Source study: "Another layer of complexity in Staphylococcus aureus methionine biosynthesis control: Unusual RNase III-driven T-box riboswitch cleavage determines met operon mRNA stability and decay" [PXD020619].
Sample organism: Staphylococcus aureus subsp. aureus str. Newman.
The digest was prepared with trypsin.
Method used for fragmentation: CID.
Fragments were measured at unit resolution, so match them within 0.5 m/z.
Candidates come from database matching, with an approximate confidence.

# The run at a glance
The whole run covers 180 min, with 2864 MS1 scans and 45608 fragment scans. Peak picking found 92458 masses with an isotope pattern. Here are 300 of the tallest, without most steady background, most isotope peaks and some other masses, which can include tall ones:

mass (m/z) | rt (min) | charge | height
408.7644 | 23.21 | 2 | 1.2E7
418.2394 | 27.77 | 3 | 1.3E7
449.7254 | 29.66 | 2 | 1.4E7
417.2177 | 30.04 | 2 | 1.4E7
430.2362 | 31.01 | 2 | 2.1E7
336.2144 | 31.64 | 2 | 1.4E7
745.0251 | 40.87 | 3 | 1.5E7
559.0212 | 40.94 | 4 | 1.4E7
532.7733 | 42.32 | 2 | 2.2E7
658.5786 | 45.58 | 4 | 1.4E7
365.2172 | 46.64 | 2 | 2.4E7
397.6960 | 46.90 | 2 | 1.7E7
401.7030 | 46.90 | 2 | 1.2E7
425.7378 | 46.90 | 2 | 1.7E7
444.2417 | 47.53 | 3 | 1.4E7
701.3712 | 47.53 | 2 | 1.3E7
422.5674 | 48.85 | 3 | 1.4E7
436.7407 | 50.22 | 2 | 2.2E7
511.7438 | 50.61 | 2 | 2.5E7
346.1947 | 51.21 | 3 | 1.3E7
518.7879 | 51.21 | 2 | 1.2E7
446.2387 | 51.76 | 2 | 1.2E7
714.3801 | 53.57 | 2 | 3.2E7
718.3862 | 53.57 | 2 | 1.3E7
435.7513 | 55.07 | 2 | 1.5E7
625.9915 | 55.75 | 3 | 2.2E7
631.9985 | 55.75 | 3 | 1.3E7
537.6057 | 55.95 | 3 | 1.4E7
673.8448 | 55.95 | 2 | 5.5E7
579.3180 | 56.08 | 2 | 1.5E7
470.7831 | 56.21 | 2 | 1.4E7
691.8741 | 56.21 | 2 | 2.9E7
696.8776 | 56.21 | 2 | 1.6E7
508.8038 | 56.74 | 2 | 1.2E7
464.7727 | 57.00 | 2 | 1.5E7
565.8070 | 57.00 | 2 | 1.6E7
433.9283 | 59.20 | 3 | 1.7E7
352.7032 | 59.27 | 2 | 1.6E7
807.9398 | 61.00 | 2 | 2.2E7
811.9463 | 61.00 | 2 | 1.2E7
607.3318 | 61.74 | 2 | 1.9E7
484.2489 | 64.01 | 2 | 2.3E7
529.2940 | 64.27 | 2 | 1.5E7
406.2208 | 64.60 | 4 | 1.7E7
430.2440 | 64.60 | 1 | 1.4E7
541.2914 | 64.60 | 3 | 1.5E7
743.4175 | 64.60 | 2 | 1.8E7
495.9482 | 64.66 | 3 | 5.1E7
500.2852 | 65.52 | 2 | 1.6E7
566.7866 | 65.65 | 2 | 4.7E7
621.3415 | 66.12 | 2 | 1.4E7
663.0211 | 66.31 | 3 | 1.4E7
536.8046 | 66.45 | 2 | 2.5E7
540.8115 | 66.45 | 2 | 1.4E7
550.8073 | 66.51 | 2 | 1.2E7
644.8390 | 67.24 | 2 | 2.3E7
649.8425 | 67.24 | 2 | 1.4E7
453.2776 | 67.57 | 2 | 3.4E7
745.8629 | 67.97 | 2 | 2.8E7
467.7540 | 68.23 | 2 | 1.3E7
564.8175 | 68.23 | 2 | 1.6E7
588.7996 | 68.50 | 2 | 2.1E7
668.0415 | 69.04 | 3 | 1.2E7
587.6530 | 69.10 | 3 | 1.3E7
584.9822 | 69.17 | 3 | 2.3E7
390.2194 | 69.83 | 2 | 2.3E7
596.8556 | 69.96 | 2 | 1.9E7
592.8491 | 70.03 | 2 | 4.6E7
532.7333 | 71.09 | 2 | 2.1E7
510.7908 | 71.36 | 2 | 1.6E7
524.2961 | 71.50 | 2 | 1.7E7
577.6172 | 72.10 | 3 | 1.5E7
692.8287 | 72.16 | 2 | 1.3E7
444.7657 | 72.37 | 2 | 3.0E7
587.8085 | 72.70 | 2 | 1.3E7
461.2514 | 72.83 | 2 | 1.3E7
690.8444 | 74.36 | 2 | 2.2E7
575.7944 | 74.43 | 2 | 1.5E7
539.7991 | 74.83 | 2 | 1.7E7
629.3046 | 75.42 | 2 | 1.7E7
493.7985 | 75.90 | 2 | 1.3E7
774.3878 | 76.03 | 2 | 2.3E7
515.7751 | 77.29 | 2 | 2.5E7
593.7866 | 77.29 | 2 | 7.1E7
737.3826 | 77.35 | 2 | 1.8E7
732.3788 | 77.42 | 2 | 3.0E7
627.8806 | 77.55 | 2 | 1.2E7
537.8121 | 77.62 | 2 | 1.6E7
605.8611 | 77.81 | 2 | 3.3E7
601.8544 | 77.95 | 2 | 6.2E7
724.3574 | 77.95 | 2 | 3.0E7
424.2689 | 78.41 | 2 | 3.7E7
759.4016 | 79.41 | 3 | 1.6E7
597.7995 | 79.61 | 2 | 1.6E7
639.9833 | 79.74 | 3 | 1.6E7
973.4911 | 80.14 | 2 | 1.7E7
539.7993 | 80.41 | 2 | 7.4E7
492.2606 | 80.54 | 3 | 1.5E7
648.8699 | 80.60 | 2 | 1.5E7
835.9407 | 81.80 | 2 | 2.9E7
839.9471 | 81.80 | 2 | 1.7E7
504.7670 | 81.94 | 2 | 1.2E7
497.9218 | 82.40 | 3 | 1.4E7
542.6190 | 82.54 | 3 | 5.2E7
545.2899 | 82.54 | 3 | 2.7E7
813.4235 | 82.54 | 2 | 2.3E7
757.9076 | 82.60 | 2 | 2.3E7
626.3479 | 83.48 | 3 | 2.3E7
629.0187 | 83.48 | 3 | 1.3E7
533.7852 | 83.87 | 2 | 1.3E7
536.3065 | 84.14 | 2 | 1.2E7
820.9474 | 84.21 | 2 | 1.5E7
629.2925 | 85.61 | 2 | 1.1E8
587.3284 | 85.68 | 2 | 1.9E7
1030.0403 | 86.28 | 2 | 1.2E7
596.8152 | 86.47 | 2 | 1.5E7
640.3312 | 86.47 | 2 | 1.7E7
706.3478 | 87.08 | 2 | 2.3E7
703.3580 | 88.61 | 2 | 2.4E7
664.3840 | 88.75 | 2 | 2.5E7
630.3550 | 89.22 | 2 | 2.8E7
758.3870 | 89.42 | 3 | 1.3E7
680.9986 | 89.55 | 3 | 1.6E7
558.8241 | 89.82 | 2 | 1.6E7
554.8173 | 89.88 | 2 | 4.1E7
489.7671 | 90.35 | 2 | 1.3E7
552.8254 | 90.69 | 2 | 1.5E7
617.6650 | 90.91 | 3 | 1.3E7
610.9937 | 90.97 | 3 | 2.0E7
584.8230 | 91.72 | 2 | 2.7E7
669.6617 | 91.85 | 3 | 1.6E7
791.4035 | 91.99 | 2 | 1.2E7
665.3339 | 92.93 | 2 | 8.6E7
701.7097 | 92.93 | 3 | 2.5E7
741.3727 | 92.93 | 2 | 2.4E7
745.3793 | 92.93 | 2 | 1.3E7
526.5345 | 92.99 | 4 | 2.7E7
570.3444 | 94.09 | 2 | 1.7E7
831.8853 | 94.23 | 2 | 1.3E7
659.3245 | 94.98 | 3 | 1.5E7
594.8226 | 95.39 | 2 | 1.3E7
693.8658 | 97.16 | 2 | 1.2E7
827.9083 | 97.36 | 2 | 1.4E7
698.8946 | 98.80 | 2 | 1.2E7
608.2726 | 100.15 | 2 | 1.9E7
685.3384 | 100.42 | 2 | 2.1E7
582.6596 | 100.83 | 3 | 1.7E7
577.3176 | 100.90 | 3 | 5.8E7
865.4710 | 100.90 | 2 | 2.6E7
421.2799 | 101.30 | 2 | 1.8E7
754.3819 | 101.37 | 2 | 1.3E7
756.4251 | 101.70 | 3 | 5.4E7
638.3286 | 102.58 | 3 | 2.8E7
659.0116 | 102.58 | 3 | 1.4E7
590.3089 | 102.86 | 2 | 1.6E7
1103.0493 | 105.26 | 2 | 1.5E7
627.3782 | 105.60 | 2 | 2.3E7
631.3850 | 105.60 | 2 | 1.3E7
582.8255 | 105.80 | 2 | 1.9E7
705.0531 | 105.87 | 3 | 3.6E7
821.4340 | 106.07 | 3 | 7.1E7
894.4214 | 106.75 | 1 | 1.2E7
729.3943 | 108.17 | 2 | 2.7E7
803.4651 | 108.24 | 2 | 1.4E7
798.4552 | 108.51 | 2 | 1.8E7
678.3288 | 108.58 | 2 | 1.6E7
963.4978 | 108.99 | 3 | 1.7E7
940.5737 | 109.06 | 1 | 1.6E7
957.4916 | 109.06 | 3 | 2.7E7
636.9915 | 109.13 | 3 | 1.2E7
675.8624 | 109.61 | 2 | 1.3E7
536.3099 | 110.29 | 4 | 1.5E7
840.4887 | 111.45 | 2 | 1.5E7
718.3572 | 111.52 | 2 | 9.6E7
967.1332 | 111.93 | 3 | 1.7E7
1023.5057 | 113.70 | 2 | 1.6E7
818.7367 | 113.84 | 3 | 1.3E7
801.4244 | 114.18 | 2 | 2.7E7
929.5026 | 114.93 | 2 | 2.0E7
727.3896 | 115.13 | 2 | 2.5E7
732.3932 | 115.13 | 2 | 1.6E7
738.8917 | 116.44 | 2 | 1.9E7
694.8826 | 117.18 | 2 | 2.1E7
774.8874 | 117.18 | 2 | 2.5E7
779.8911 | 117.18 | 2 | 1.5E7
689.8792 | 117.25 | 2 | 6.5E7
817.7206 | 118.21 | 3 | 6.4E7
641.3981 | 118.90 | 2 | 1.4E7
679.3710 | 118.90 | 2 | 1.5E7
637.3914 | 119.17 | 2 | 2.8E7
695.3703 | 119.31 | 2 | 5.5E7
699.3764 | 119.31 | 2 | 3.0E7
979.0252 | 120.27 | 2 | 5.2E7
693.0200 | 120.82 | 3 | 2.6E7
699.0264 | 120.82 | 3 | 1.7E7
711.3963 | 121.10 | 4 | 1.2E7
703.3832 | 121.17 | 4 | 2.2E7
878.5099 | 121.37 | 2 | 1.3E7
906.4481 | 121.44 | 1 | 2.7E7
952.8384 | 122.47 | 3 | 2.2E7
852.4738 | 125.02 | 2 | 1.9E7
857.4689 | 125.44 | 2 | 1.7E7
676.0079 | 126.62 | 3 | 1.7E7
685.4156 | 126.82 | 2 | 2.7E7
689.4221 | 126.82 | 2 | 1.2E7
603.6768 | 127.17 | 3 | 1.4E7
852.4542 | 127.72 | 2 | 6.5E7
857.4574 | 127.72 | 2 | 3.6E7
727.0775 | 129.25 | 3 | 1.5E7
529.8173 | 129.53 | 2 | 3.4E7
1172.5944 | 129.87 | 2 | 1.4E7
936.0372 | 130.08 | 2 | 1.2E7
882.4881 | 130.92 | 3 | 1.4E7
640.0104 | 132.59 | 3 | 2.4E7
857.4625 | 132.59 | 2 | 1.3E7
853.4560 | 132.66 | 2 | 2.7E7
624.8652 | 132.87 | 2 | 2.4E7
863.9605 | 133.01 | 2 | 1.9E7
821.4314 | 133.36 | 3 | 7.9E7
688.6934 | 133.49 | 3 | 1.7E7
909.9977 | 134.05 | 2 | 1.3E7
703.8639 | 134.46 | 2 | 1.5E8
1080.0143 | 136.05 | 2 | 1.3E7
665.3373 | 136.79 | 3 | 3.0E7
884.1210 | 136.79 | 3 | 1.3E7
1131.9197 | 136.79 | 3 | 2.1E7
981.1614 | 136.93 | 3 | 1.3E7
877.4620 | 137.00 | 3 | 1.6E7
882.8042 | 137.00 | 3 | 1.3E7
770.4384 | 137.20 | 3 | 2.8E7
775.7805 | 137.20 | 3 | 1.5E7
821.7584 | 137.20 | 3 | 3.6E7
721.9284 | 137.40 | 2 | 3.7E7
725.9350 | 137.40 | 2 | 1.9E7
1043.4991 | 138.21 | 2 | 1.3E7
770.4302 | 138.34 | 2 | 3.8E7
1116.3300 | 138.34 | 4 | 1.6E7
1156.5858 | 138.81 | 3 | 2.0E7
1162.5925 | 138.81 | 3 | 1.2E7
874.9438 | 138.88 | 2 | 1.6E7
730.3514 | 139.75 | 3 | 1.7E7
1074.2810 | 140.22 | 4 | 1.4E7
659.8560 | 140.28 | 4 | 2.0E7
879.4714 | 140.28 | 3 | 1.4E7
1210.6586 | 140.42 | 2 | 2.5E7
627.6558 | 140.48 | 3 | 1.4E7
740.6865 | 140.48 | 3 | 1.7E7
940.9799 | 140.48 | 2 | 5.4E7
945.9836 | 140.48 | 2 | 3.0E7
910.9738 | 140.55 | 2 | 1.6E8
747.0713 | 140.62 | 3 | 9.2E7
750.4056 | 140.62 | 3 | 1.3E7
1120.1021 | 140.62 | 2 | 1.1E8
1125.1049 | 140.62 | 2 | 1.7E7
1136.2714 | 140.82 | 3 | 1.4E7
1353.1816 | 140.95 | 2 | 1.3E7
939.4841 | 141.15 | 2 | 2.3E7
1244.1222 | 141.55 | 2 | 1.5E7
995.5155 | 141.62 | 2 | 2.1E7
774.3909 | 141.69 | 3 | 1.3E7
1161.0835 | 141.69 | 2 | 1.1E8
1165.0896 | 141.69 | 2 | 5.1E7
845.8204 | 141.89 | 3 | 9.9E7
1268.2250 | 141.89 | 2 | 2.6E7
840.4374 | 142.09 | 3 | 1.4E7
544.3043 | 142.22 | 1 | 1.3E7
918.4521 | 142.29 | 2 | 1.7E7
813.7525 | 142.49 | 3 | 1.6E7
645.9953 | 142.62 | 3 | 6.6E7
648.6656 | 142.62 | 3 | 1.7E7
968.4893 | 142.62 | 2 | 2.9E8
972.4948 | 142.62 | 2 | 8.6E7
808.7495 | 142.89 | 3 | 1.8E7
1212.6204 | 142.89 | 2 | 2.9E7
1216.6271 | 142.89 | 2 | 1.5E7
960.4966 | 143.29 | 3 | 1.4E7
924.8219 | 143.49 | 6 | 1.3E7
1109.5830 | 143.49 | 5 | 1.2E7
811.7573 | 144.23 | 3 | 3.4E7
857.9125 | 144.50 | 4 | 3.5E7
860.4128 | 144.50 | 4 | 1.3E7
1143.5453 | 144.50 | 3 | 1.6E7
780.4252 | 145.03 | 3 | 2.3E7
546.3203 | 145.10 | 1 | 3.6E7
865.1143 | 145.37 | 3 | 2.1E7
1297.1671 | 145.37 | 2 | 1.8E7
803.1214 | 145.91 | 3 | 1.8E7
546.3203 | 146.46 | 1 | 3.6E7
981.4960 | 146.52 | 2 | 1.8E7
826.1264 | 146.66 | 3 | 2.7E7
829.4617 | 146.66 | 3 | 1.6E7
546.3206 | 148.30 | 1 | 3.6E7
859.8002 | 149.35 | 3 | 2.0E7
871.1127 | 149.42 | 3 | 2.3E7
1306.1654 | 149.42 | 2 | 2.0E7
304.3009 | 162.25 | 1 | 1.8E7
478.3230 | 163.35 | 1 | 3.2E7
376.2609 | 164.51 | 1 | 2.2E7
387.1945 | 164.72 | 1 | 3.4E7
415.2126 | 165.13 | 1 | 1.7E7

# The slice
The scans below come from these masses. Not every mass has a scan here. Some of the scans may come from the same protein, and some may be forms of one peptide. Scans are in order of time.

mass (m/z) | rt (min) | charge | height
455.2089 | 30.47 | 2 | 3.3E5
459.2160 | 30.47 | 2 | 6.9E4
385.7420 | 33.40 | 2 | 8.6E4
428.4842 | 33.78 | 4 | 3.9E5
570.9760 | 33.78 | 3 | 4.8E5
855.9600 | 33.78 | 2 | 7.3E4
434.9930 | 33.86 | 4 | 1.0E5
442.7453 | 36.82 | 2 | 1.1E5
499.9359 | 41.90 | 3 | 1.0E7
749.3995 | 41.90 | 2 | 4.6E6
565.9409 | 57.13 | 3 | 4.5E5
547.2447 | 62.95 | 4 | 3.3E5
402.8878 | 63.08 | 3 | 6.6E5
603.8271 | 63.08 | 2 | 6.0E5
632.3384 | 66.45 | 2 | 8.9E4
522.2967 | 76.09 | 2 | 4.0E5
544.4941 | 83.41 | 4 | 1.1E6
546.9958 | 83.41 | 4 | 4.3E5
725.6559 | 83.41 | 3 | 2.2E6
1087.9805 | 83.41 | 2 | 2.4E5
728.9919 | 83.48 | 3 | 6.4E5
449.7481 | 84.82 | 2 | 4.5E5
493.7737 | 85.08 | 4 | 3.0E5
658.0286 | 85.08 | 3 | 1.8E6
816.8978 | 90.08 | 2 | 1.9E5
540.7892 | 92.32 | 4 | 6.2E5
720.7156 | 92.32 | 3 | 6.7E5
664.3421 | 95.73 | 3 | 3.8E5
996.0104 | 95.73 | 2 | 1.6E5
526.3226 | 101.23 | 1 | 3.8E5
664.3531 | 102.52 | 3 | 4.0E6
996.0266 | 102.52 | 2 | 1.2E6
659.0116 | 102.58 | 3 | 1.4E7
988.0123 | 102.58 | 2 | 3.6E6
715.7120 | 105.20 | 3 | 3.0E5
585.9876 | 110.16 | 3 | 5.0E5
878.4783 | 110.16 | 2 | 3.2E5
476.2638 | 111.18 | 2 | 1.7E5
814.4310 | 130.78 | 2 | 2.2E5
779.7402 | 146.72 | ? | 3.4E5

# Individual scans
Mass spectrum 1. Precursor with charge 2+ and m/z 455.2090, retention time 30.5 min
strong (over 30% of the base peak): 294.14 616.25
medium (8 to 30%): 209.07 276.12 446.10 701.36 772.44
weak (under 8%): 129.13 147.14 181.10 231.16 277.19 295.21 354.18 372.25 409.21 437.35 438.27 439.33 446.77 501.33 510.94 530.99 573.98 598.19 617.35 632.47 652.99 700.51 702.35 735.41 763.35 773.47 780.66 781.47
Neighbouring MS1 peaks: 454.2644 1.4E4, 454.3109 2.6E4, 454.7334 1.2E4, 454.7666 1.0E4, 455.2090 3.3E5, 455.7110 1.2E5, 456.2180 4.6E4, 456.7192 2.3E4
Marked peaks: 147.14 y1 +K; 294.14 y2 +F; 409.21 y3 +D; 701.36 y5 +YE; 772.44 y6 +A; 209.07 b2 +HA; 372.25 b3 +Y; 501.33 b4 +E; 616.25 b5 +D; 763.35 b6 +F; 276.12 y2-H2O; 598.19 b5-H2O; 446.10 precursor-H2O++; 617.35 b5 M+1; 702.35 y5 M+1; 773.47 y6 M+1
Hits:
#1 HAYEDFK [confident, 99%]
Protein: Signal transduction protein TRAP (traP, Q7A2Q4)

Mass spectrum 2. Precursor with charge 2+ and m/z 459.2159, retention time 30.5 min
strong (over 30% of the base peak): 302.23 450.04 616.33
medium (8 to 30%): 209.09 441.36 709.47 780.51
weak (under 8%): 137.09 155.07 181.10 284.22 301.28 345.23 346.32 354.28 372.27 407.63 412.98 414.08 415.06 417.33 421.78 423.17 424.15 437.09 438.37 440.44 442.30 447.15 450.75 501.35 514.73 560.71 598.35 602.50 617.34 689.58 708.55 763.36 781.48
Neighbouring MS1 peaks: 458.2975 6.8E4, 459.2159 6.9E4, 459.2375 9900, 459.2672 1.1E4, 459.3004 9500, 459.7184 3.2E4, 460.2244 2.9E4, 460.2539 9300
Relative to scan 1, this peptide measures about 8.01 Da heavier. Recurring here: that scan's b2, b3, b4 and b5. Shifted by that mass: scan 1's y2 to 302.23, y3 to 417.33, y5 to 709.47, y6 to 780.51.
Marked peaks: 302.23 y2 +FK[Label:13C(6)15N(2)]; 417.33 y3 +D; 709.47 y5 +YE; 780.51 y6 +A; 209.09 b2 +HA; 372.27 b3 +Y; 501.35 b4 +E; 616.33 b5 +D; 284.22 y2-H2O; 354.28 b3-H2O; 598.35 b5-H2O; 450.04 precursor-H2O++; 617.34 b5 M+1; 781.48 y6 M+1
Hits:
#1 HAYEDFK[Label:13C(6)15N(2)] [confident, 99%]
Protein: Signal transduction protein TRAP (traP, Q7A2Q4)

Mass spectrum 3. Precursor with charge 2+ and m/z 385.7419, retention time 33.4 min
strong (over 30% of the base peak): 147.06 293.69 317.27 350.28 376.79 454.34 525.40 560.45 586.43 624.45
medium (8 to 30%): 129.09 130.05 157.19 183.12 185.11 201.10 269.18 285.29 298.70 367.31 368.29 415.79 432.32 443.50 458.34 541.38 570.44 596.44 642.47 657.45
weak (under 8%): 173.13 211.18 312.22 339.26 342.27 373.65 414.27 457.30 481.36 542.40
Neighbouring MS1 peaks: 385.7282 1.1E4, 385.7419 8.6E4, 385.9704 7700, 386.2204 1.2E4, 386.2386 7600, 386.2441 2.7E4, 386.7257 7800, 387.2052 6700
Marked peaks: no assignments
Hits: unidentified

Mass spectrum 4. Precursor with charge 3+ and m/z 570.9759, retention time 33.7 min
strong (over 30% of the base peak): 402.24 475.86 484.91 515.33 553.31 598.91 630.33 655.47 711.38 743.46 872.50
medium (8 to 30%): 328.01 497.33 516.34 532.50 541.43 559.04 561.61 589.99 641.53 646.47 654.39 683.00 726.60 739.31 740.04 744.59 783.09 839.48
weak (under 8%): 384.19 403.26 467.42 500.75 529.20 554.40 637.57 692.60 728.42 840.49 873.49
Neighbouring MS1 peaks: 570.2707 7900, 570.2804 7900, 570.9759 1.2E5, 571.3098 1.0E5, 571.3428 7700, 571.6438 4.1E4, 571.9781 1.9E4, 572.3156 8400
Marked peaks: 402.24 y4; 515.33 y5 +I; 630.33 y6 +D; 743.46 y7 +I; 872.50 y8 +E; 500.75 y9++ +K; 529.20 y10++ +G; 692.60 y13++ +PQT; 553.31 b5; 654.39 b6 +T; 711.38 b7 +G; 839.48 b8 +K; 484.91 b9++ +E; 541.43 b10++ +I; 598.91 b11++ +D; 655.47 b12++ +I; 739.31 b14++ +PA; 783.09 b15++ +S; 384.19 y4-H2O; 497.33 y5-H2O; 475.86 b9-H2O++; 532.50 b10-H2O++; 589.99 b11-H2O++; 646.47 b12-H2O++; 403.26 y4 M+1; 516.34 y5 M+1; 554.40 b5 M+1; 744.59 y7 M+1; 840.49 b8 M+1; 873.49 y8 M+1
Hits:
#1 GRNPQTGKEIDIPASK [confident, 99%]
Protein: DNA-binding protein HU (hup, Q99U17)

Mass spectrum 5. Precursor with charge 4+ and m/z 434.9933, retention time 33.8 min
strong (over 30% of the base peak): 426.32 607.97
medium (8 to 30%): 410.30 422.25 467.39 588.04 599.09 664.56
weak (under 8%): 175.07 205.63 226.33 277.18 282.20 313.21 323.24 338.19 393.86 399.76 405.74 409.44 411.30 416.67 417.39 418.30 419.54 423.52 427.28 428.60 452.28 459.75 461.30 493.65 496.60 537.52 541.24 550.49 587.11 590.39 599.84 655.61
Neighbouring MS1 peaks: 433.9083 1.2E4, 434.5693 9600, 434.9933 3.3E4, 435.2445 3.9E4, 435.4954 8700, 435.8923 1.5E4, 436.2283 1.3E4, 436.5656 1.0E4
Marked peaks: 410.30 y4; 205.63 y4++; 537.52 y10++; 588.04 y11++ +T; 467.39 y13+++ +PQ; 338.19 b3 +GR[Label:13C(6)15N(4)]N; 282.20 b5++ +PQ; 607.97 b11++; 418.30 b4-NH3; 599.09 b11-H2O++; 664.56 b12++ or b6; 411.30 y4 M+1
Hits:
#1 GR[Label:13C(6)15N(4)]NPQTGK[Label:13C(6)15N(2)]EIDIPASK[Label:13C(6)15N(2)] [confident, 99%]
Protein: DNA-binding protein HU (hup, Q99U17)

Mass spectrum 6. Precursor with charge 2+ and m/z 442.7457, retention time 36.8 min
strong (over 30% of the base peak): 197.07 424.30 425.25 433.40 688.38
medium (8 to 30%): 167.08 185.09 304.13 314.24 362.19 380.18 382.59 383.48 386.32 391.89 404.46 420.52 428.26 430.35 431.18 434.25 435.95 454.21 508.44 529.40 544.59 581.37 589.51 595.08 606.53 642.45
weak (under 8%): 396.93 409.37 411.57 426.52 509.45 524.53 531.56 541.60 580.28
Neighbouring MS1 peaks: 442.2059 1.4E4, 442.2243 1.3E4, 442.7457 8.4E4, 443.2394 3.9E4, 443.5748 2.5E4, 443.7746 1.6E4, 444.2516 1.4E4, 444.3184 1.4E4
Marked peaks: no assignments
Hits: no confident match

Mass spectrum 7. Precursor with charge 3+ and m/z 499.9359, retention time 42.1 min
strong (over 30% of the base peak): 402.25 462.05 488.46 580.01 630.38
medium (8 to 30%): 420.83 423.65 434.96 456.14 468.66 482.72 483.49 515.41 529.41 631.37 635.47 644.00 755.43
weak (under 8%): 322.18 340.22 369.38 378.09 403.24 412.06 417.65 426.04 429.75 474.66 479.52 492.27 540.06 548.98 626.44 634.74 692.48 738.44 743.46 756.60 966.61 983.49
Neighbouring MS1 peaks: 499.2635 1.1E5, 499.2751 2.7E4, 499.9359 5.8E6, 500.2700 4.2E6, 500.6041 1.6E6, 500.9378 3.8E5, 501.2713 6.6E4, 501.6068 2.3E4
Compared with scan 4, the neutral mass is about 213.12 Da lighter. Shared peaks include that scan's y4, y5, y6, y7, y10++ and y13++. Moved by the same mass, divided by the ion's charge: scan 4's b5 to 340.22 (b3 here), b8 to 626.44 (b6 here), b10++ to 434.96 (b8++ here), b12++ to 548.98 (b10++ here).
Marked peaks: 402.25 y4; 515.41 y5 +I; 630.38 y6 +D; 743.46 y7 +I; 529.41 y10++ +GKE; 580.01 y11++ +T; 644.00 y12++ +Q; 692.48 y13++ +P; 462.05 y13+++; 340.22 b3 +NPQ; 626.44 b6 +TGK; 755.43 b7 +E; 434.96 b8++ +I; 983.49 b9 +D; 548.98 b10++ +I; 322.18 b3-H2O; 403.24 y4 M+1; 631.37 y6 M+1; 756.60 b7 M+1
Hits:
#1 NPQTGKEIDIPASK [confident, 99%]
Protein: DNA-binding protein HU (hup, Q99U17)

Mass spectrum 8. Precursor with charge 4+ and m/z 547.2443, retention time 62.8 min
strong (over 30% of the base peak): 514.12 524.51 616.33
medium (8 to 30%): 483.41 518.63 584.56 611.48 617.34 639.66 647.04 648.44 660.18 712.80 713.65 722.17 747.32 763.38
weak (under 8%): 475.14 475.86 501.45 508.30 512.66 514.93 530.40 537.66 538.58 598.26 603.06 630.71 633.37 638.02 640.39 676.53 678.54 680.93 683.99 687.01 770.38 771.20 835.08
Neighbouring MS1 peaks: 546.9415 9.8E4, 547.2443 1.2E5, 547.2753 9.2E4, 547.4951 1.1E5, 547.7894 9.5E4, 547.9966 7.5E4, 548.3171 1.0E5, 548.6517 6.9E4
Marked peaks: 633.37 y5; 747.32 y6 +N; 584.56 y10++; 648.44 y11++ +Q; 712.80 y12++ +K; 524.51 y13+++ +F; 660.18 y16+++ +YED; 616.33 b5; 763.38 b6 +F; 611.48 b10++; 647.04 b11++ +A; 598.26 b5-H2O; 483.41 y8++ or b4-H2O; 617.34 b5 M+1
Hits:
#1 HAYEDFKQSDAFNDHFSK [confident, 99%]
Protein: Signal transduction protein TRAP (traP, Q7A2Q4)

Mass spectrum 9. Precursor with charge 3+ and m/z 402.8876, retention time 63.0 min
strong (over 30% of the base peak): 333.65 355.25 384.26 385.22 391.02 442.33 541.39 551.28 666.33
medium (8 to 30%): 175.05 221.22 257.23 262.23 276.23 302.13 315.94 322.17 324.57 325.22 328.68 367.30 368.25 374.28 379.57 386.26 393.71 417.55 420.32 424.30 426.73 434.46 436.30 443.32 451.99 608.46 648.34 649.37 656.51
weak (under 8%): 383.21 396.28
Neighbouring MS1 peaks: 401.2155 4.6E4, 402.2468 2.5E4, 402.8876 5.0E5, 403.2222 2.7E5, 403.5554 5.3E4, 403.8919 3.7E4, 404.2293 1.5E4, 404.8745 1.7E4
Marked peaks: 175.05 y1 +R; 322.17 y2 +F; 436.30 y3 +N; 551.28 y4 +D; 276.23 y4++; 666.33 y5 +D; 333.65 y5++; 383.21 y6++ +V; 426.73 y7++ +S; 355.25 b3 +KLI; 442.33 b4 +S; 541.39 b5 +V; 656.51 b6 +D; 328.68 b6++; 424.30 b4-H2O; 262.23 b5-H2O++
Hits:
#1 KLISVDDNFR [confident, 99%]
Protein: Signal transduction protein TRAP (traP, Q7A2Q4)

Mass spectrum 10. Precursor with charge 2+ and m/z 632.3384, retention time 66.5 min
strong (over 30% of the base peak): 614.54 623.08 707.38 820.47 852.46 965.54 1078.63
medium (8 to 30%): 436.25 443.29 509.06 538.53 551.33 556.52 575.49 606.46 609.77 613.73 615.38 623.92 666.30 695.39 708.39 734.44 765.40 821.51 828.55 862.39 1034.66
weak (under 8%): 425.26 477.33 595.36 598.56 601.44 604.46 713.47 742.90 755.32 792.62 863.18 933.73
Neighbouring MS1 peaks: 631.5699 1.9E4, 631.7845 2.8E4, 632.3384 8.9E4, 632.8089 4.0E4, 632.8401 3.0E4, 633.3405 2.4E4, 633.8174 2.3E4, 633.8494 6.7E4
Compared with scan 9, this peptide measures about 57.02 Da heavier. Shared peaks include that scan's y3, y4 and y5. Moved by the same mass: scan 9's b5 to 598.56, b6 to 713.47.
Marked peaks: 436.25 y3 +NFR; 551.33 y4 +D; 666.30 y5 +D; 765.40 y6 +V; 852.46 y7 +S; 965.54 y8 +I; 1078.63 y9 +L; 598.56 b5; 713.47 b6 +D; 828.55 b7 +D; 695.39 b6-H2O; 623.08 precursor-H2O++
Hits:
#1 [Carbamidomethyl]-KLISVDDNFR [leaning, 80%]
#2 K[Carbamidomethyl]LISVDDNFR [doubtful, 5%]
Protein: Signal transduction protein TRAP (traP, Q7A2Q4)

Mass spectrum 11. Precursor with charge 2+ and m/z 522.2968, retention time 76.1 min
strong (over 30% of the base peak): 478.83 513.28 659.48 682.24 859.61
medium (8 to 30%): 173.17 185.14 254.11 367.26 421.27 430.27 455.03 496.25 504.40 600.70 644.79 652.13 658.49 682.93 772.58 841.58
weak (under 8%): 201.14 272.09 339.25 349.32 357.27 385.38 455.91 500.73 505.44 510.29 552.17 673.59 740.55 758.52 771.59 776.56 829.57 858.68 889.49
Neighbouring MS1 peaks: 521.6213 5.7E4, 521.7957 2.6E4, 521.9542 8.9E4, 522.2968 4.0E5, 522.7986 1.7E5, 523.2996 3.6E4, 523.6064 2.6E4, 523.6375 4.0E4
Marked peaks: 496.25 y4; 659.48 y5 +Y; 772.58 y6 +I; 859.61 y7 +S; 430.27 y7++; 478.83 y8++ +P; 185.14 b2 +SP; 272.09 b3 +S; 385.38 b4 +I; 776.56 b7 +YEV; 889.49 b8 +I; 349.32 y3-H2O; 841.58 y7-H2O; 254.11 b3-H2O; 758.52 b7-H2O; 357.27 a4; 367.26 y3 or b4-H2O; 513.28 precursor-H2O++
Hits:
#1 SPSIYEVIK[Label:13C(6)15N(2)] [confident, 99%]
Protein: Signal transduction protein TRAP (traP, Q7A2Q4)

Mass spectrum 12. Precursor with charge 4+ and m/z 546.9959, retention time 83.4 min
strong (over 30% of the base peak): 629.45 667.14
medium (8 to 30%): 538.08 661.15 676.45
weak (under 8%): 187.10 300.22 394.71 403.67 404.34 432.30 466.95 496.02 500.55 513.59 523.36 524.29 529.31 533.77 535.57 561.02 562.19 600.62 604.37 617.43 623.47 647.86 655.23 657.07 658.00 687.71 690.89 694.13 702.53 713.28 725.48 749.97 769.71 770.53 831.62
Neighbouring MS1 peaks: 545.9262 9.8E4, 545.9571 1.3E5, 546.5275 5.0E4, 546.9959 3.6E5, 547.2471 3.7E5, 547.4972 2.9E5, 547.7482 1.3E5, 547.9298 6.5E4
Marked peaks: 561.02 y9++; 604.37 y10++ +S; 647.86 y11++ +S; 432.30 y11+++; 676.45 y12++ +G; 749.97 y13++ +F; 629.45 y16+++ +SHY; 667.14 y17+++ +L; 187.10 b2 +DA; 661.15 y17-H2O+++
Hits:
#1 DALSHYFGSSGQHSSYFER[Label:13C(6)15N(4)] [confident, 99%]
Protein: Signal transduction protein TRAP (traP, Q7A2Q4)

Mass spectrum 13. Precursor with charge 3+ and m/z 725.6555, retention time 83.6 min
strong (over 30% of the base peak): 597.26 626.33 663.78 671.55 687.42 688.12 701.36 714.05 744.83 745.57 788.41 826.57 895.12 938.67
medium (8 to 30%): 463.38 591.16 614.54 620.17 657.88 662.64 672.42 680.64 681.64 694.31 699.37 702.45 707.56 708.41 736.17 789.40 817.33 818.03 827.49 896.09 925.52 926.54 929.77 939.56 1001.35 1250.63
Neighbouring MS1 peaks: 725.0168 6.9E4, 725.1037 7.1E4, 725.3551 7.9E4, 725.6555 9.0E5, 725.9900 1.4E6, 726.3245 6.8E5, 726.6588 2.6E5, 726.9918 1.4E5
Compared with scan 12, the neutral mass is about 10.01 Da lighter. Shifted by that mass, divided by the ion's charge: scan 12's y12++ to 671.55, y13++ to 744.83, y17+++ to 663.78.
Marked peaks: 614.54 y4; 701.36 y5 +S; 788.41 y6 +S; 925.52 y7 +H; 671.55 y12++; 744.83 y13++ +F; 826.57 y14++ +Y; 895.12 y15++ +H; 597.26 y15+++; 938.67 y16++ +S; 663.78 y17+++ +L; 687.42 b6; 1250.63 b12; 694.31 b13++ +H; 1001.35 b18++; 463.38 y7++ or b13+++; 702.45 y5 M+1; 789.40 y6 M+1; 926.54 y7 M+1
Hits:
#1 DALSHYFGSSGQHSSYFER [confident, 99%]
Protein: Signal transduction protein TRAP (traP, Q7A2Q4)

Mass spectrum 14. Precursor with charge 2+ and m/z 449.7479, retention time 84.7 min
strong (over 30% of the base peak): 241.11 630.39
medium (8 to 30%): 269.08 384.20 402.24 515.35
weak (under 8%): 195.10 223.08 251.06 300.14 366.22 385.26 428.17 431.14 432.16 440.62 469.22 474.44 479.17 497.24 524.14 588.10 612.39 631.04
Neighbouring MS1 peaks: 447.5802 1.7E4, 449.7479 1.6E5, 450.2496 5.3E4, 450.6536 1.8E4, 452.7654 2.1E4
Marked peaks: 402.24 y4; 515.35 y5 +I; 630.39 y6 +D; 269.08 b2 +[Delta:H(2)C(2)]-EI; 384.20 b3 +D; 497.24 b4 +I; 612.39 y6-H2O; 366.22 b3-H2O; 241.11 a2; 469.22 a4
Hits:
#1 [Delta:H(2)C(2)]-EIDIPASK [doubtful, 30%]
#2 another sequence or form [leaning, 70%]
Protein: DNA-binding protein HU (hup, Q99U17), if the peptide is right

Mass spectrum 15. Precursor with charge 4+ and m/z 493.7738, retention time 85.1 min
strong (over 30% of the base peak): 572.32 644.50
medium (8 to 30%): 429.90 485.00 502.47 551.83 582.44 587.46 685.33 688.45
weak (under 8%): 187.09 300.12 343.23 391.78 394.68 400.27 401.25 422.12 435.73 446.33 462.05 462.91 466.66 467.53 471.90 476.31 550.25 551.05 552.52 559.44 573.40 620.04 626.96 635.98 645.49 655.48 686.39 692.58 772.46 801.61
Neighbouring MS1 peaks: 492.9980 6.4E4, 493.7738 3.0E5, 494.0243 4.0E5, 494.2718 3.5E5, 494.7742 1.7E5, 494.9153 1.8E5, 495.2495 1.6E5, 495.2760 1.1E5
Marked peaks: 502.47 y9++; 551.83 y10++ +V; 587.46 y11++ +A; 644.50 y12++ +N; 429.90 y12+++; 572.32 b5; 685.33 b6 +I; 485.00 b9++ +NAV; 573.40 b5 M+1; 686.39 b6 M+1
Hits:
#1 NKTDLINAVAEQADLTKK [fairly confident, 90%]
Protein: DNA-binding protein HU (hup, Q99U17)

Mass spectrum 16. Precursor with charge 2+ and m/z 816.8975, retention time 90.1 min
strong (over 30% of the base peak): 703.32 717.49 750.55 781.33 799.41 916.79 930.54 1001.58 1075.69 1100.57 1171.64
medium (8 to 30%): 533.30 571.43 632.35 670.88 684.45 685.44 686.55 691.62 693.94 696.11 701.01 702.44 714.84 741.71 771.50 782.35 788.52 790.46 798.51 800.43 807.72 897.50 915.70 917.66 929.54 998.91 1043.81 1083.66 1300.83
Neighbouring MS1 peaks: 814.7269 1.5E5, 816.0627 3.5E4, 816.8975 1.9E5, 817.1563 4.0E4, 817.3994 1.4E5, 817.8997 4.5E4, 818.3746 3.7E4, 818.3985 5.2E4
Marked peaks: 533.30 y5; 632.35 y6 +V; 930.54 y9 +INA; 1001.58 b9; 1100.57 b10 +V; 1171.64 b11 +A; 1300.83 b12 +E; 750.55 b14++ +QA; 685.44 b6-H2O; 798.51 b7-H2O; 1083.66 b10-NH3; 788.52 a7; 703.32 y7 or b6
Hits:
#1 MNKTDLINAVAEQAD [confident, 99%]
Protein: DNA-binding protein HU (hup, Q99U17)

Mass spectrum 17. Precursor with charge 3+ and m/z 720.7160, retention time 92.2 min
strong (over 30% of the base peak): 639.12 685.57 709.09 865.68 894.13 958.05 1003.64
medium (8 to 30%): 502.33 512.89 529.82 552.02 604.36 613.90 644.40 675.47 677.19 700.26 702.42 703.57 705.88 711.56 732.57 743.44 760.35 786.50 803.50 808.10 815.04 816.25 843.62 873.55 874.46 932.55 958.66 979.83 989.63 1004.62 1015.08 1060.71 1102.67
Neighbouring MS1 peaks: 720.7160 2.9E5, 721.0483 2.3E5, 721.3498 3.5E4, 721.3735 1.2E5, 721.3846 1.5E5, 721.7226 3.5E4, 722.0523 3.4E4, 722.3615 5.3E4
Marked peaks: 604.36 y5; 675.47 y6 +A; 803.50 y7 +Q; 932.55 y8 +E; 1003.64 y9 +A; 502.33 y9++; 1102.67 y10 +V; 552.02 y10++; 644.40 y12++ +NA; 815.04 y15++ +DLI; 865.68 y16++ +T; 760.35 b6; 873.55 b7 +I; 529.82 b9++ +NA; 786.50 y7-NH3; 743.44 b13++ or b6-NH3; 1004.62 y9 M+1
Hits:
#1 [Carbamidomethyl]-MNKTDLINAVAEQADLTKK [doubtful, 30%]
#2 MNK[Carbamidomethyl]TDLINAVAEQADLTKK [doubtful, 25%]
#3 MNKTD[Carbamidomethyl]LINAVAEQADLTKK [doubtful, 15%]
#4 another sequence or form [doubtful, 30%]
Protein: DNA-binding protein HU (hup, Q99U17), if the peptide is right

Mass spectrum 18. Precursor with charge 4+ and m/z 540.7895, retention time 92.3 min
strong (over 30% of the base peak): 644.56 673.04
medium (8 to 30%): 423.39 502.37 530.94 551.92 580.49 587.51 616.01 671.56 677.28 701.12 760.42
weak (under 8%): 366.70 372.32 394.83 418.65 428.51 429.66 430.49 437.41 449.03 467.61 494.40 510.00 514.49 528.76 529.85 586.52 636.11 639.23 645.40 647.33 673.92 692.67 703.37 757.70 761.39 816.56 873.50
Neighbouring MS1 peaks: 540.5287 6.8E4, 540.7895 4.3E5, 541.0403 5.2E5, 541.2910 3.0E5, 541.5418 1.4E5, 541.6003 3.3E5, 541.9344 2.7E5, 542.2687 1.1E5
Against scan 15, this peptide measures about 188.06 Da heavier. Recurring here: scan 15's y9++, y10++, y11++ and y12++. Shifted by that mass: scan 15's b5 to 760.42 (b6 here), b6 to 873.50 (b7 here).
Marked peaks: 502.37 y9++; 551.92 y10++ +V; 587.51 y11++ +A; 644.56 y12++ +N; 701.12 y13++ +I; 647.33 b5; 760.42 b6 +L; 873.50 b7 +I; 761.39 b6 M+1
Hits:
#1 [Carbamidomethyl]-MNKTDLINAVAEQADLTKK [leaning, 70%]
#2 another sequence or form [doubtful, 30%]
Protein: DNA-binding protein HU (hup, Q99U17), if the peptide is right

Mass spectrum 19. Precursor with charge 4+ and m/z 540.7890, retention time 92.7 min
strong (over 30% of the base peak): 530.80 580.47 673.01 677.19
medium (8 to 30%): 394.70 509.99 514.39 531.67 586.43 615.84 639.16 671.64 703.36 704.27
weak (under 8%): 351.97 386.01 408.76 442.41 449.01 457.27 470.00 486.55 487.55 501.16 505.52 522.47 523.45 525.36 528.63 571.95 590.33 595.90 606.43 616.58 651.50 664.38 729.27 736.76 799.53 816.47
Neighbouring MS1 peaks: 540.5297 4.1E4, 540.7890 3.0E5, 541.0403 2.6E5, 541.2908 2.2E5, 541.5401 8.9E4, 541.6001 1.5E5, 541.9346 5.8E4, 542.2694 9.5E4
Marked peaks: 530.80 y9++; 580.47 y10++ +V; 615.84 y11++ +A; 673.01 y12++ +N; 639.16 y17+++; 677.19 y18+++ +N; 590.33 b5; 703.36 b6 +L; 816.47 b7 +I; 586.43 b11++
Hits:
#1 MNKTDLINAVAEQADLTK[Carbamidomethyl]K [doubtful, 35%]
#2 MNKTDLINAVAEQAD[Carbamidomethyl]LTKK [doubtful, 20%]
#3 MNKTDLINAVAE[Carbamidomethyl]QADLTKK [doubtful, 10%]
#4 another sequence or form [doubtful, 35%]
Protein: DNA-binding protein HU (hup, Q99U17), if the peptide is right

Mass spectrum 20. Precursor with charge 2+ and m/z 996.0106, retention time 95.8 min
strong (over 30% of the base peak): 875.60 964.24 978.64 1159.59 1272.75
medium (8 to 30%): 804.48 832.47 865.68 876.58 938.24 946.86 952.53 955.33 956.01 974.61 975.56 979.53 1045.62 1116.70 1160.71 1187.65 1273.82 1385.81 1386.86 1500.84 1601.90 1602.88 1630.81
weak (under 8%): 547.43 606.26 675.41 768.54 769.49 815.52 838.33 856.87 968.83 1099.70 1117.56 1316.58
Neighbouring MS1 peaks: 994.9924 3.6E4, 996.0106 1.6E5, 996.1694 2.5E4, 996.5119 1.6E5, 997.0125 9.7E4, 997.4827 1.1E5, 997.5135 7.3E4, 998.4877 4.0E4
Marked peaks: 547.43 y5; 675.41 y6 +Q; 804.48 y7 +E; 875.60 y8 +A; 974.61 y9 +V; 1045.62 y10 +A; 1159.59 y11 +N; 1272.75 y12 +I; 1385.81 y13 +L; 1500.84 y14 +D; 1601.90 y15 +T; 865.68 y16++ +K; 606.26 b5; 832.47 b7 +LI; 1116.70 b10 +NAV; 1187.65 b11 +A; 1316.58 b12 +E; 1630.81 b15 +QAD; 815.52 b7-NH3; 1099.70 b10-NH3; 876.58 y8 M+1; 975.56 y9 M+1; 1117.56 b10 M+1; 1160.71 y11 M+1; 1273.82 y12 M+1; 1386.86 y13 M+1; 1602.88 y15 M+1
Hits:
#1 M[Oxidation]NKTDLINAVAEQADLTK [confident, 99%]
Protein: DNA-binding protein HU (hup, Q99U17)

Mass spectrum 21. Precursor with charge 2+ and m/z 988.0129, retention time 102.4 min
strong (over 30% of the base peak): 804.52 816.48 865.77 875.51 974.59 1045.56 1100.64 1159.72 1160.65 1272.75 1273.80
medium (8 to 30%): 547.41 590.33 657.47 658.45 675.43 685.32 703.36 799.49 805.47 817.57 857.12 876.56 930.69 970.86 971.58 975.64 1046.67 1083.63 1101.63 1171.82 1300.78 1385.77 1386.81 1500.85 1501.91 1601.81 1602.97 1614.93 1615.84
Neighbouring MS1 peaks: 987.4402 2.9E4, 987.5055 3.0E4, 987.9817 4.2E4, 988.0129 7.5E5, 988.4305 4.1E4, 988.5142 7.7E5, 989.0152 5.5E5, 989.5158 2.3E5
Relative to scan 20, the neutral mass is about 16.00 Da lighter. Recurring here: that scan's y9, y10, y11, y12, y13, y14, y15 and y16++. Shifted by that mass: that scan's b5 to 590.33, b7 to 816.48, b10 to 1100.64, b11 to 1171.82, b12 to 1300.78.
Marked peaks: 547.41 y5; 675.43 y6 +Q; 804.52 y7 +E; 875.51 y8 +A; 974.59 y9 +V; 1045.56 y10 +A; 1159.72 y11 +N; 1272.75 y12 +I; 1385.77 y13 +L; 1500.85 y14 +D; 1601.81 y15 +T; 865.77 y16++ +K; 590.33 b5; 703.36 b6 +L; 816.48 b7 +I; 930.69 b8 +N; 1100.64 b10 +AV; 1171.82 b11 +A; 1300.78 b12 +E; 1614.93 b15 +QAD; 657.47 y6-H2O; 685.32 b6-H2O; 799.49 b7-NH3; 1083.63 b10-NH3; 805.47 y7 M+1; 817.57 b7 M+1; 876.56 y8 M+1; 975.64 y9 M+1; 1046.67 y10 M+1; 1101.63 b10 M+1; 1160.65 y11 M+1; 1273.80 y12 M+1; 1386.81 y13 M+1; 1501.91 y14 M+1; 1602.97 y15 M+1; 1615.84 b15 M+1
Hits:
#1 MNKTDLINAVAEQADLTK [confident, 99%]
Protein: DNA-binding protein HU (hup, Q99U17)

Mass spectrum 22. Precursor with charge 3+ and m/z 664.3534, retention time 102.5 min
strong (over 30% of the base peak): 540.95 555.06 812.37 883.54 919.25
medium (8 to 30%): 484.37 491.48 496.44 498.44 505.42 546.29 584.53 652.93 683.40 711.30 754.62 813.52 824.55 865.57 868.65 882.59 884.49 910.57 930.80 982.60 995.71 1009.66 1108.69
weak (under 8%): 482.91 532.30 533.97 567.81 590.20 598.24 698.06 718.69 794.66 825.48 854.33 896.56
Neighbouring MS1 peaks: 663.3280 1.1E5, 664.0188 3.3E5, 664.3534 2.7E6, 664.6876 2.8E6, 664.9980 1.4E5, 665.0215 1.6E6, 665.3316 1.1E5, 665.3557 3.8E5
Marked peaks: 484.37 y4; 883.54 y8; 982.60 y9 +V; 584.53 y11++ +NA; 930.80 y17++; 598.24 b5; 711.30 b6 +L; 824.55 b7 +I; 1009.66 b9 +NA; 505.42 b9++; 1108.69 b10 +V; 555.06 b10++; 754.62 b14++; 868.65 b16++ +DL; 919.25 b17++ +T; 865.57 y8-H2O; 482.91 y9-H2O++; 496.44 b9-H2O++; 683.40 y6 or a6; 812.37 y7 or b15++; 825.48 b7 M+1; 884.49 y8 M+1
Hits:
#1 MNK[Label:13C(6)15N(2)]TDLINAVAEQADLTK[Label:13C(6)15N(2)] [confident, 99%]
Protein: DNA-binding protein HU (hup, Q99U17)

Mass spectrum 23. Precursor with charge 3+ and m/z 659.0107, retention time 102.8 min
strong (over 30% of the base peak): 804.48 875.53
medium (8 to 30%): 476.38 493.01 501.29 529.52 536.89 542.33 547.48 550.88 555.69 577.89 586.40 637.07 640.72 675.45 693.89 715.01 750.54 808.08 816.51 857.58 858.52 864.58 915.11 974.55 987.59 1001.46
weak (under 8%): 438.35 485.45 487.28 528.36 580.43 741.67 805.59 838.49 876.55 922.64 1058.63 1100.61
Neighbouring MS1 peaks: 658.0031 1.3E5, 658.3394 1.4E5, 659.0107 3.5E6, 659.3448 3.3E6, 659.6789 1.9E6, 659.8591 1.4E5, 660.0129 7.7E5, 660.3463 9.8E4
Same neutral mass as scan 21, at another charge and at about the same time. The peaks in common include that scan's b7, b10, y5, y6, y7, y8 and y9.
Marked peaks: 476.38 y4; 547.48 y5 +A; 675.45 y6 +Q; 804.48 y7 +E; 875.53 y8 +A; 438.35 y8++; 974.55 y9 +V; 580.43 y11++ +NA; 637.07 y12++ +I; 922.64 y17++; 816.51 b7; 1001.46 b9 +NA; 501.29 b9++; 1100.61 b10 +V; 550.88 b10++; 586.40 b11++ +A; 715.01 b13++ +EQ; 750.54 b14++ +A; 808.08 b15++ +D; 864.58 b16++ +L; 915.11 b17++ +T; 805.59 y7 M+1; 876.55 y8 M+1
Hits:
#1 MNKTDLINAVAEQADLTK [confident, 99%]
Protein: DNA-binding protein HU (hup, Q99U17)

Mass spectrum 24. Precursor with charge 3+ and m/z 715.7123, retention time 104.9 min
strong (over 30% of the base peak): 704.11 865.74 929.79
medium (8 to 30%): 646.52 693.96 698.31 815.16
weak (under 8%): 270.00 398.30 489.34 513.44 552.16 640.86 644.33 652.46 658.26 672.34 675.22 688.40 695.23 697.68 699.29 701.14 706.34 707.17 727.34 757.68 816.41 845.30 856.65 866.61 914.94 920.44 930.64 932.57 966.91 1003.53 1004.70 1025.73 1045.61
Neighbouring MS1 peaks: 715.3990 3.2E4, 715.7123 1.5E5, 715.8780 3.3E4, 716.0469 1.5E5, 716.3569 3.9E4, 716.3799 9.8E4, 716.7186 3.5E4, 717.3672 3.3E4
Marked peaks: 489.34 y4; 932.57 y8; 1003.53 y9 +A; 644.33 y12++ +NAV; 701.14 y13++ +I; 757.68 y14++ +L; 815.16 y15++ +D; 865.74 y16++ +T; 929.79 y17++ +K; 270.00 b2-H2O; 1004.70 y9 M+1
Hits:
#1 [Acetyl]-MNKTDLINAVAEQADLTKK [confident, 98%]
Protein: DNA-binding protein HU (hup, Q99U17)

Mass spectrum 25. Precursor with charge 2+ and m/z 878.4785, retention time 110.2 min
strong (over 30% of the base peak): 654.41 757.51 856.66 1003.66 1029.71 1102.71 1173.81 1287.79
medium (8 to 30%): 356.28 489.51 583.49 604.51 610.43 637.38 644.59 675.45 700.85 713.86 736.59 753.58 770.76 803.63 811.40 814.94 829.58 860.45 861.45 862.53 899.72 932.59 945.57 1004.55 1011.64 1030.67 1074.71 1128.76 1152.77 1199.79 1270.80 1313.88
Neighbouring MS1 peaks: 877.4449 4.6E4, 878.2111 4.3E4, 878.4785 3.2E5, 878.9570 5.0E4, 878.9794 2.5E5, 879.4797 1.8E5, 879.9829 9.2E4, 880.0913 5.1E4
Against scan 24, this peptide measures about 389.17 Da lighter. Shared peaks include scan 24's y4, y8, y9, y12++ and y14++.
Marked peaks: 489.51 y4; 604.51 y5 +D; 675.45 y6 +A; 803.63 y7 +Q; 932.59 y8 +E; 1003.66 y9 +A; 1102.71 y10 +V; 1173.81 y11 +A; 1287.79 y12 +N; 644.59 y12++; 757.51 y14++ +LI; 356.28 b3 +[Delta:H(2)C(2)]-TDL; 583.49 b5 +IN; 654.41 b6 +A; 753.58 b7 +V; 1152.77 b11; 1270.80 y12-NH3; 637.38 b6-NH3; 736.59 b7-NH3; 1004.55 y9 M+1
Hits:
#1 [Delta:H(2)C(2)]-TDLINAVAEQADLTKK [fairly confident, 85%]
#2 another sequence or form [doubtful, 15%]
Protein: DNA-binding protein HU (hup, Q99U17)

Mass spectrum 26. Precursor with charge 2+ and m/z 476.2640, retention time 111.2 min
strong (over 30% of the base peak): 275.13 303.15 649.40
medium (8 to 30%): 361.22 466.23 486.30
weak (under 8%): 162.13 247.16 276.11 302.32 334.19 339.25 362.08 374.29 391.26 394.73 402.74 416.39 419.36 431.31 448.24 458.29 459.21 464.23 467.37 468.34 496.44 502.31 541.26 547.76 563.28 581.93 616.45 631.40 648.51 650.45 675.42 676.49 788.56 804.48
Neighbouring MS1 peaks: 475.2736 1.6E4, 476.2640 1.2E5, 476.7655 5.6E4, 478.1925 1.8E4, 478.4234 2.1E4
Marked peaks: no assignments
Hits: no reliable match

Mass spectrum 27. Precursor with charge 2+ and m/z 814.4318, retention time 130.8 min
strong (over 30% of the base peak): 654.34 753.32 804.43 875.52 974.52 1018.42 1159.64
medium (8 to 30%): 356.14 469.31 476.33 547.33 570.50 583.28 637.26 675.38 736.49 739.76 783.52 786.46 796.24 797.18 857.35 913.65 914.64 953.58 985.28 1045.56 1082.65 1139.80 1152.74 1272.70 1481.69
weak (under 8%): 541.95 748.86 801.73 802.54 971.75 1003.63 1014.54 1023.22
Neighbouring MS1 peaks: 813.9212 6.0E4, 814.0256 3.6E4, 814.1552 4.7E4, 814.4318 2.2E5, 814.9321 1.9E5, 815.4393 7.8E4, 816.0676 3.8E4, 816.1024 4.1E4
Relative to scan 25, the neutral mass is about 128.09 Da lighter. The peaks in common include scan 25's b3, b5, b6, b7 and b11. Moved by the same mass: that scan's y5 to 476.33 (y4 here), y6 to 547.33 (y5 here), y7 to 675.38 (y6 here), y8 to 804.43 (y7 here), y9 to 875.52 (y8 here).
Marked peaks: 476.33 y4; 547.33 y5 +A; 675.38 y6 +Q; 804.43 y7 +E; 875.52 y8 +A; 974.52 y9 +V; 1045.56 y10 +A; 1159.64 y11 +N; 1272.70 y12 +I; 356.14 b3 +[Delta:H(2)C(2)]-TDL; 469.31 b4 +I; 583.28 b5 +N; 654.34 b6 +A; 753.32 b7 +V; 953.58 b9 +AE; 1152.74 b11 +QA; 1481.69 b14 +DLT; 786.46 y7-H2O; 637.26 b6-NH3; 736.49 b7-NH3
Hits:
#1 [Delta:H(2)C(2)]-TDLINAVAEQADLTK [fairly confident, 90%]
Protein: DNA-binding protein HU (hup, Q99U17)

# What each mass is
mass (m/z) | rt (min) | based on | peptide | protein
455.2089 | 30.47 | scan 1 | HAYEDFK | traP
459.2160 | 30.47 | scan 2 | HAYEDFK[Label:13C(6)15N(2)] | traP
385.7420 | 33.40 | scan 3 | unknown | -
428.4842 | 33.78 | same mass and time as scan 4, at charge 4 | GRNPQTGKEIDIPASK | hup
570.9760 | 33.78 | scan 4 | GRNPQTGKEIDIPASK | hup
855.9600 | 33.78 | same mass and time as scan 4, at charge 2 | GRNPQTGKEIDIPASK | hup
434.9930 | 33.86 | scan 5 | GR[Label:13C(6)15N(4)]NPQTGK[Label:13C(6)15N(2)]EIDIPASK[Label:13C(6)15N(2)] | hup
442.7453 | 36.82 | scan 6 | unknown | -
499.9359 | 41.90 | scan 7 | NPQTGKEIDIPASK | hup
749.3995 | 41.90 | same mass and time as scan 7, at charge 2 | NPQTGKEIDIPASK | hup
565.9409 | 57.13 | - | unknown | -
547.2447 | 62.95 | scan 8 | HAYEDFKQSDAFNDHFSK | traP
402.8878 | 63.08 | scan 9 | KLISVDDNFR | traP
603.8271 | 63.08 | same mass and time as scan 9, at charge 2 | KLISVDDNFR | traP
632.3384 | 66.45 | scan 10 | [Carbamidomethyl]-KLISVDDNFR (site uncertain) | traP
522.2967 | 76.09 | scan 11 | SPSIYEVIK[Label:13C(6)15N(2)] | traP
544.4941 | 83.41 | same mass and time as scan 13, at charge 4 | DALSHYFGSSGQHSSYFER | traP
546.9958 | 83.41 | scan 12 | DALSHYFGSSGQHSSYFER[Label:13C(6)15N(4)] | traP
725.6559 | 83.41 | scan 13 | DALSHYFGSSGQHSSYFER | traP
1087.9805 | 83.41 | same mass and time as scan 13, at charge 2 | DALSHYFGSSGQHSSYFER | traP
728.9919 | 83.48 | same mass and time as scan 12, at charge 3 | DALSHYFGSSGQHSSYFER[Label:13C(6)15N(4)] | traP
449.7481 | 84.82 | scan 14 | [Delta:H(2)C(2)]-EIDIPASK (only a guess) | hup, if the peptide is right
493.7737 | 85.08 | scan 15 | NKTDLINAVAEQADLTKK | hup
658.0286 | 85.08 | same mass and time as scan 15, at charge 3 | NKTDLINAVAEQADLTKK | hup
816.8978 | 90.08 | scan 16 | MNKTDLINAVAEQAD | hup
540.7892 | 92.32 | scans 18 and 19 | [Carbamidomethyl]-MNKTDLINAVAEQADLTKK (uncertain) | hup, if the peptide is right
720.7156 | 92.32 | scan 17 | [Carbamidomethyl]-MNKTDLINAVAEQADLTKK (only a guess) | hup, if the peptide is right
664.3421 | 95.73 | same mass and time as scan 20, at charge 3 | M[Oxidation]NKTDLINAVAEQADLTK | hup
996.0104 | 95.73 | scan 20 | M[Oxidation]NKTDLINAVAEQADLTK | hup
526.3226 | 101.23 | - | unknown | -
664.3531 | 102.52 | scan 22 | MNK[Label:13C(6)15N(2)]TDLINAVAEQADLTK[Label:13C(6)15N(2)] | hup
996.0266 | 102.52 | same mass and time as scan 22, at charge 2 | MNK[Label:13C(6)15N(2)]TDLINAVAEQADLTK[Label:13C(6)15N(2)] | hup
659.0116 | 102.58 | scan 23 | MNKTDLINAVAEQADLTK | hup
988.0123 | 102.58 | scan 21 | MNKTDLINAVAEQADLTK | hup
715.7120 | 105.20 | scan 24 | [Acetyl]-MNKTDLINAVAEQADLTKK | hup
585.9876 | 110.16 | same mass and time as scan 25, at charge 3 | [Delta:H(2)C(2)]-TDLINAVAEQADLTKK | hup
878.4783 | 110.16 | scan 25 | [Delta:H(2)C(2)]-TDLINAVAEQADLTKK | hup
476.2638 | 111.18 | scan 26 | unknown | -
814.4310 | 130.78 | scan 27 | [Delta:H(2)C(2)]-TDLINAVAEQADLTK | hup
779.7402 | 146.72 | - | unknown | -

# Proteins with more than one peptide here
- Scans 1, 2, 8, 9, 10, 11, 12 and 13: 5 peptides of Signal transduction protein TRAP (traP, Q7A2Q4). These scans cover residues 49-57, 86-95 and 124-160 of its 167 residues.
- Scans 4, 5, 7, 15, 16, 20, 21, 22, 23, 24, 25 and 27: 8 peptides of DNA-binding protein HU (hup, Q99U17). These scans cover residues 1-19 and 60-75 of its 90 residues. Scans 14, 17, 18 and 19 may belong here too.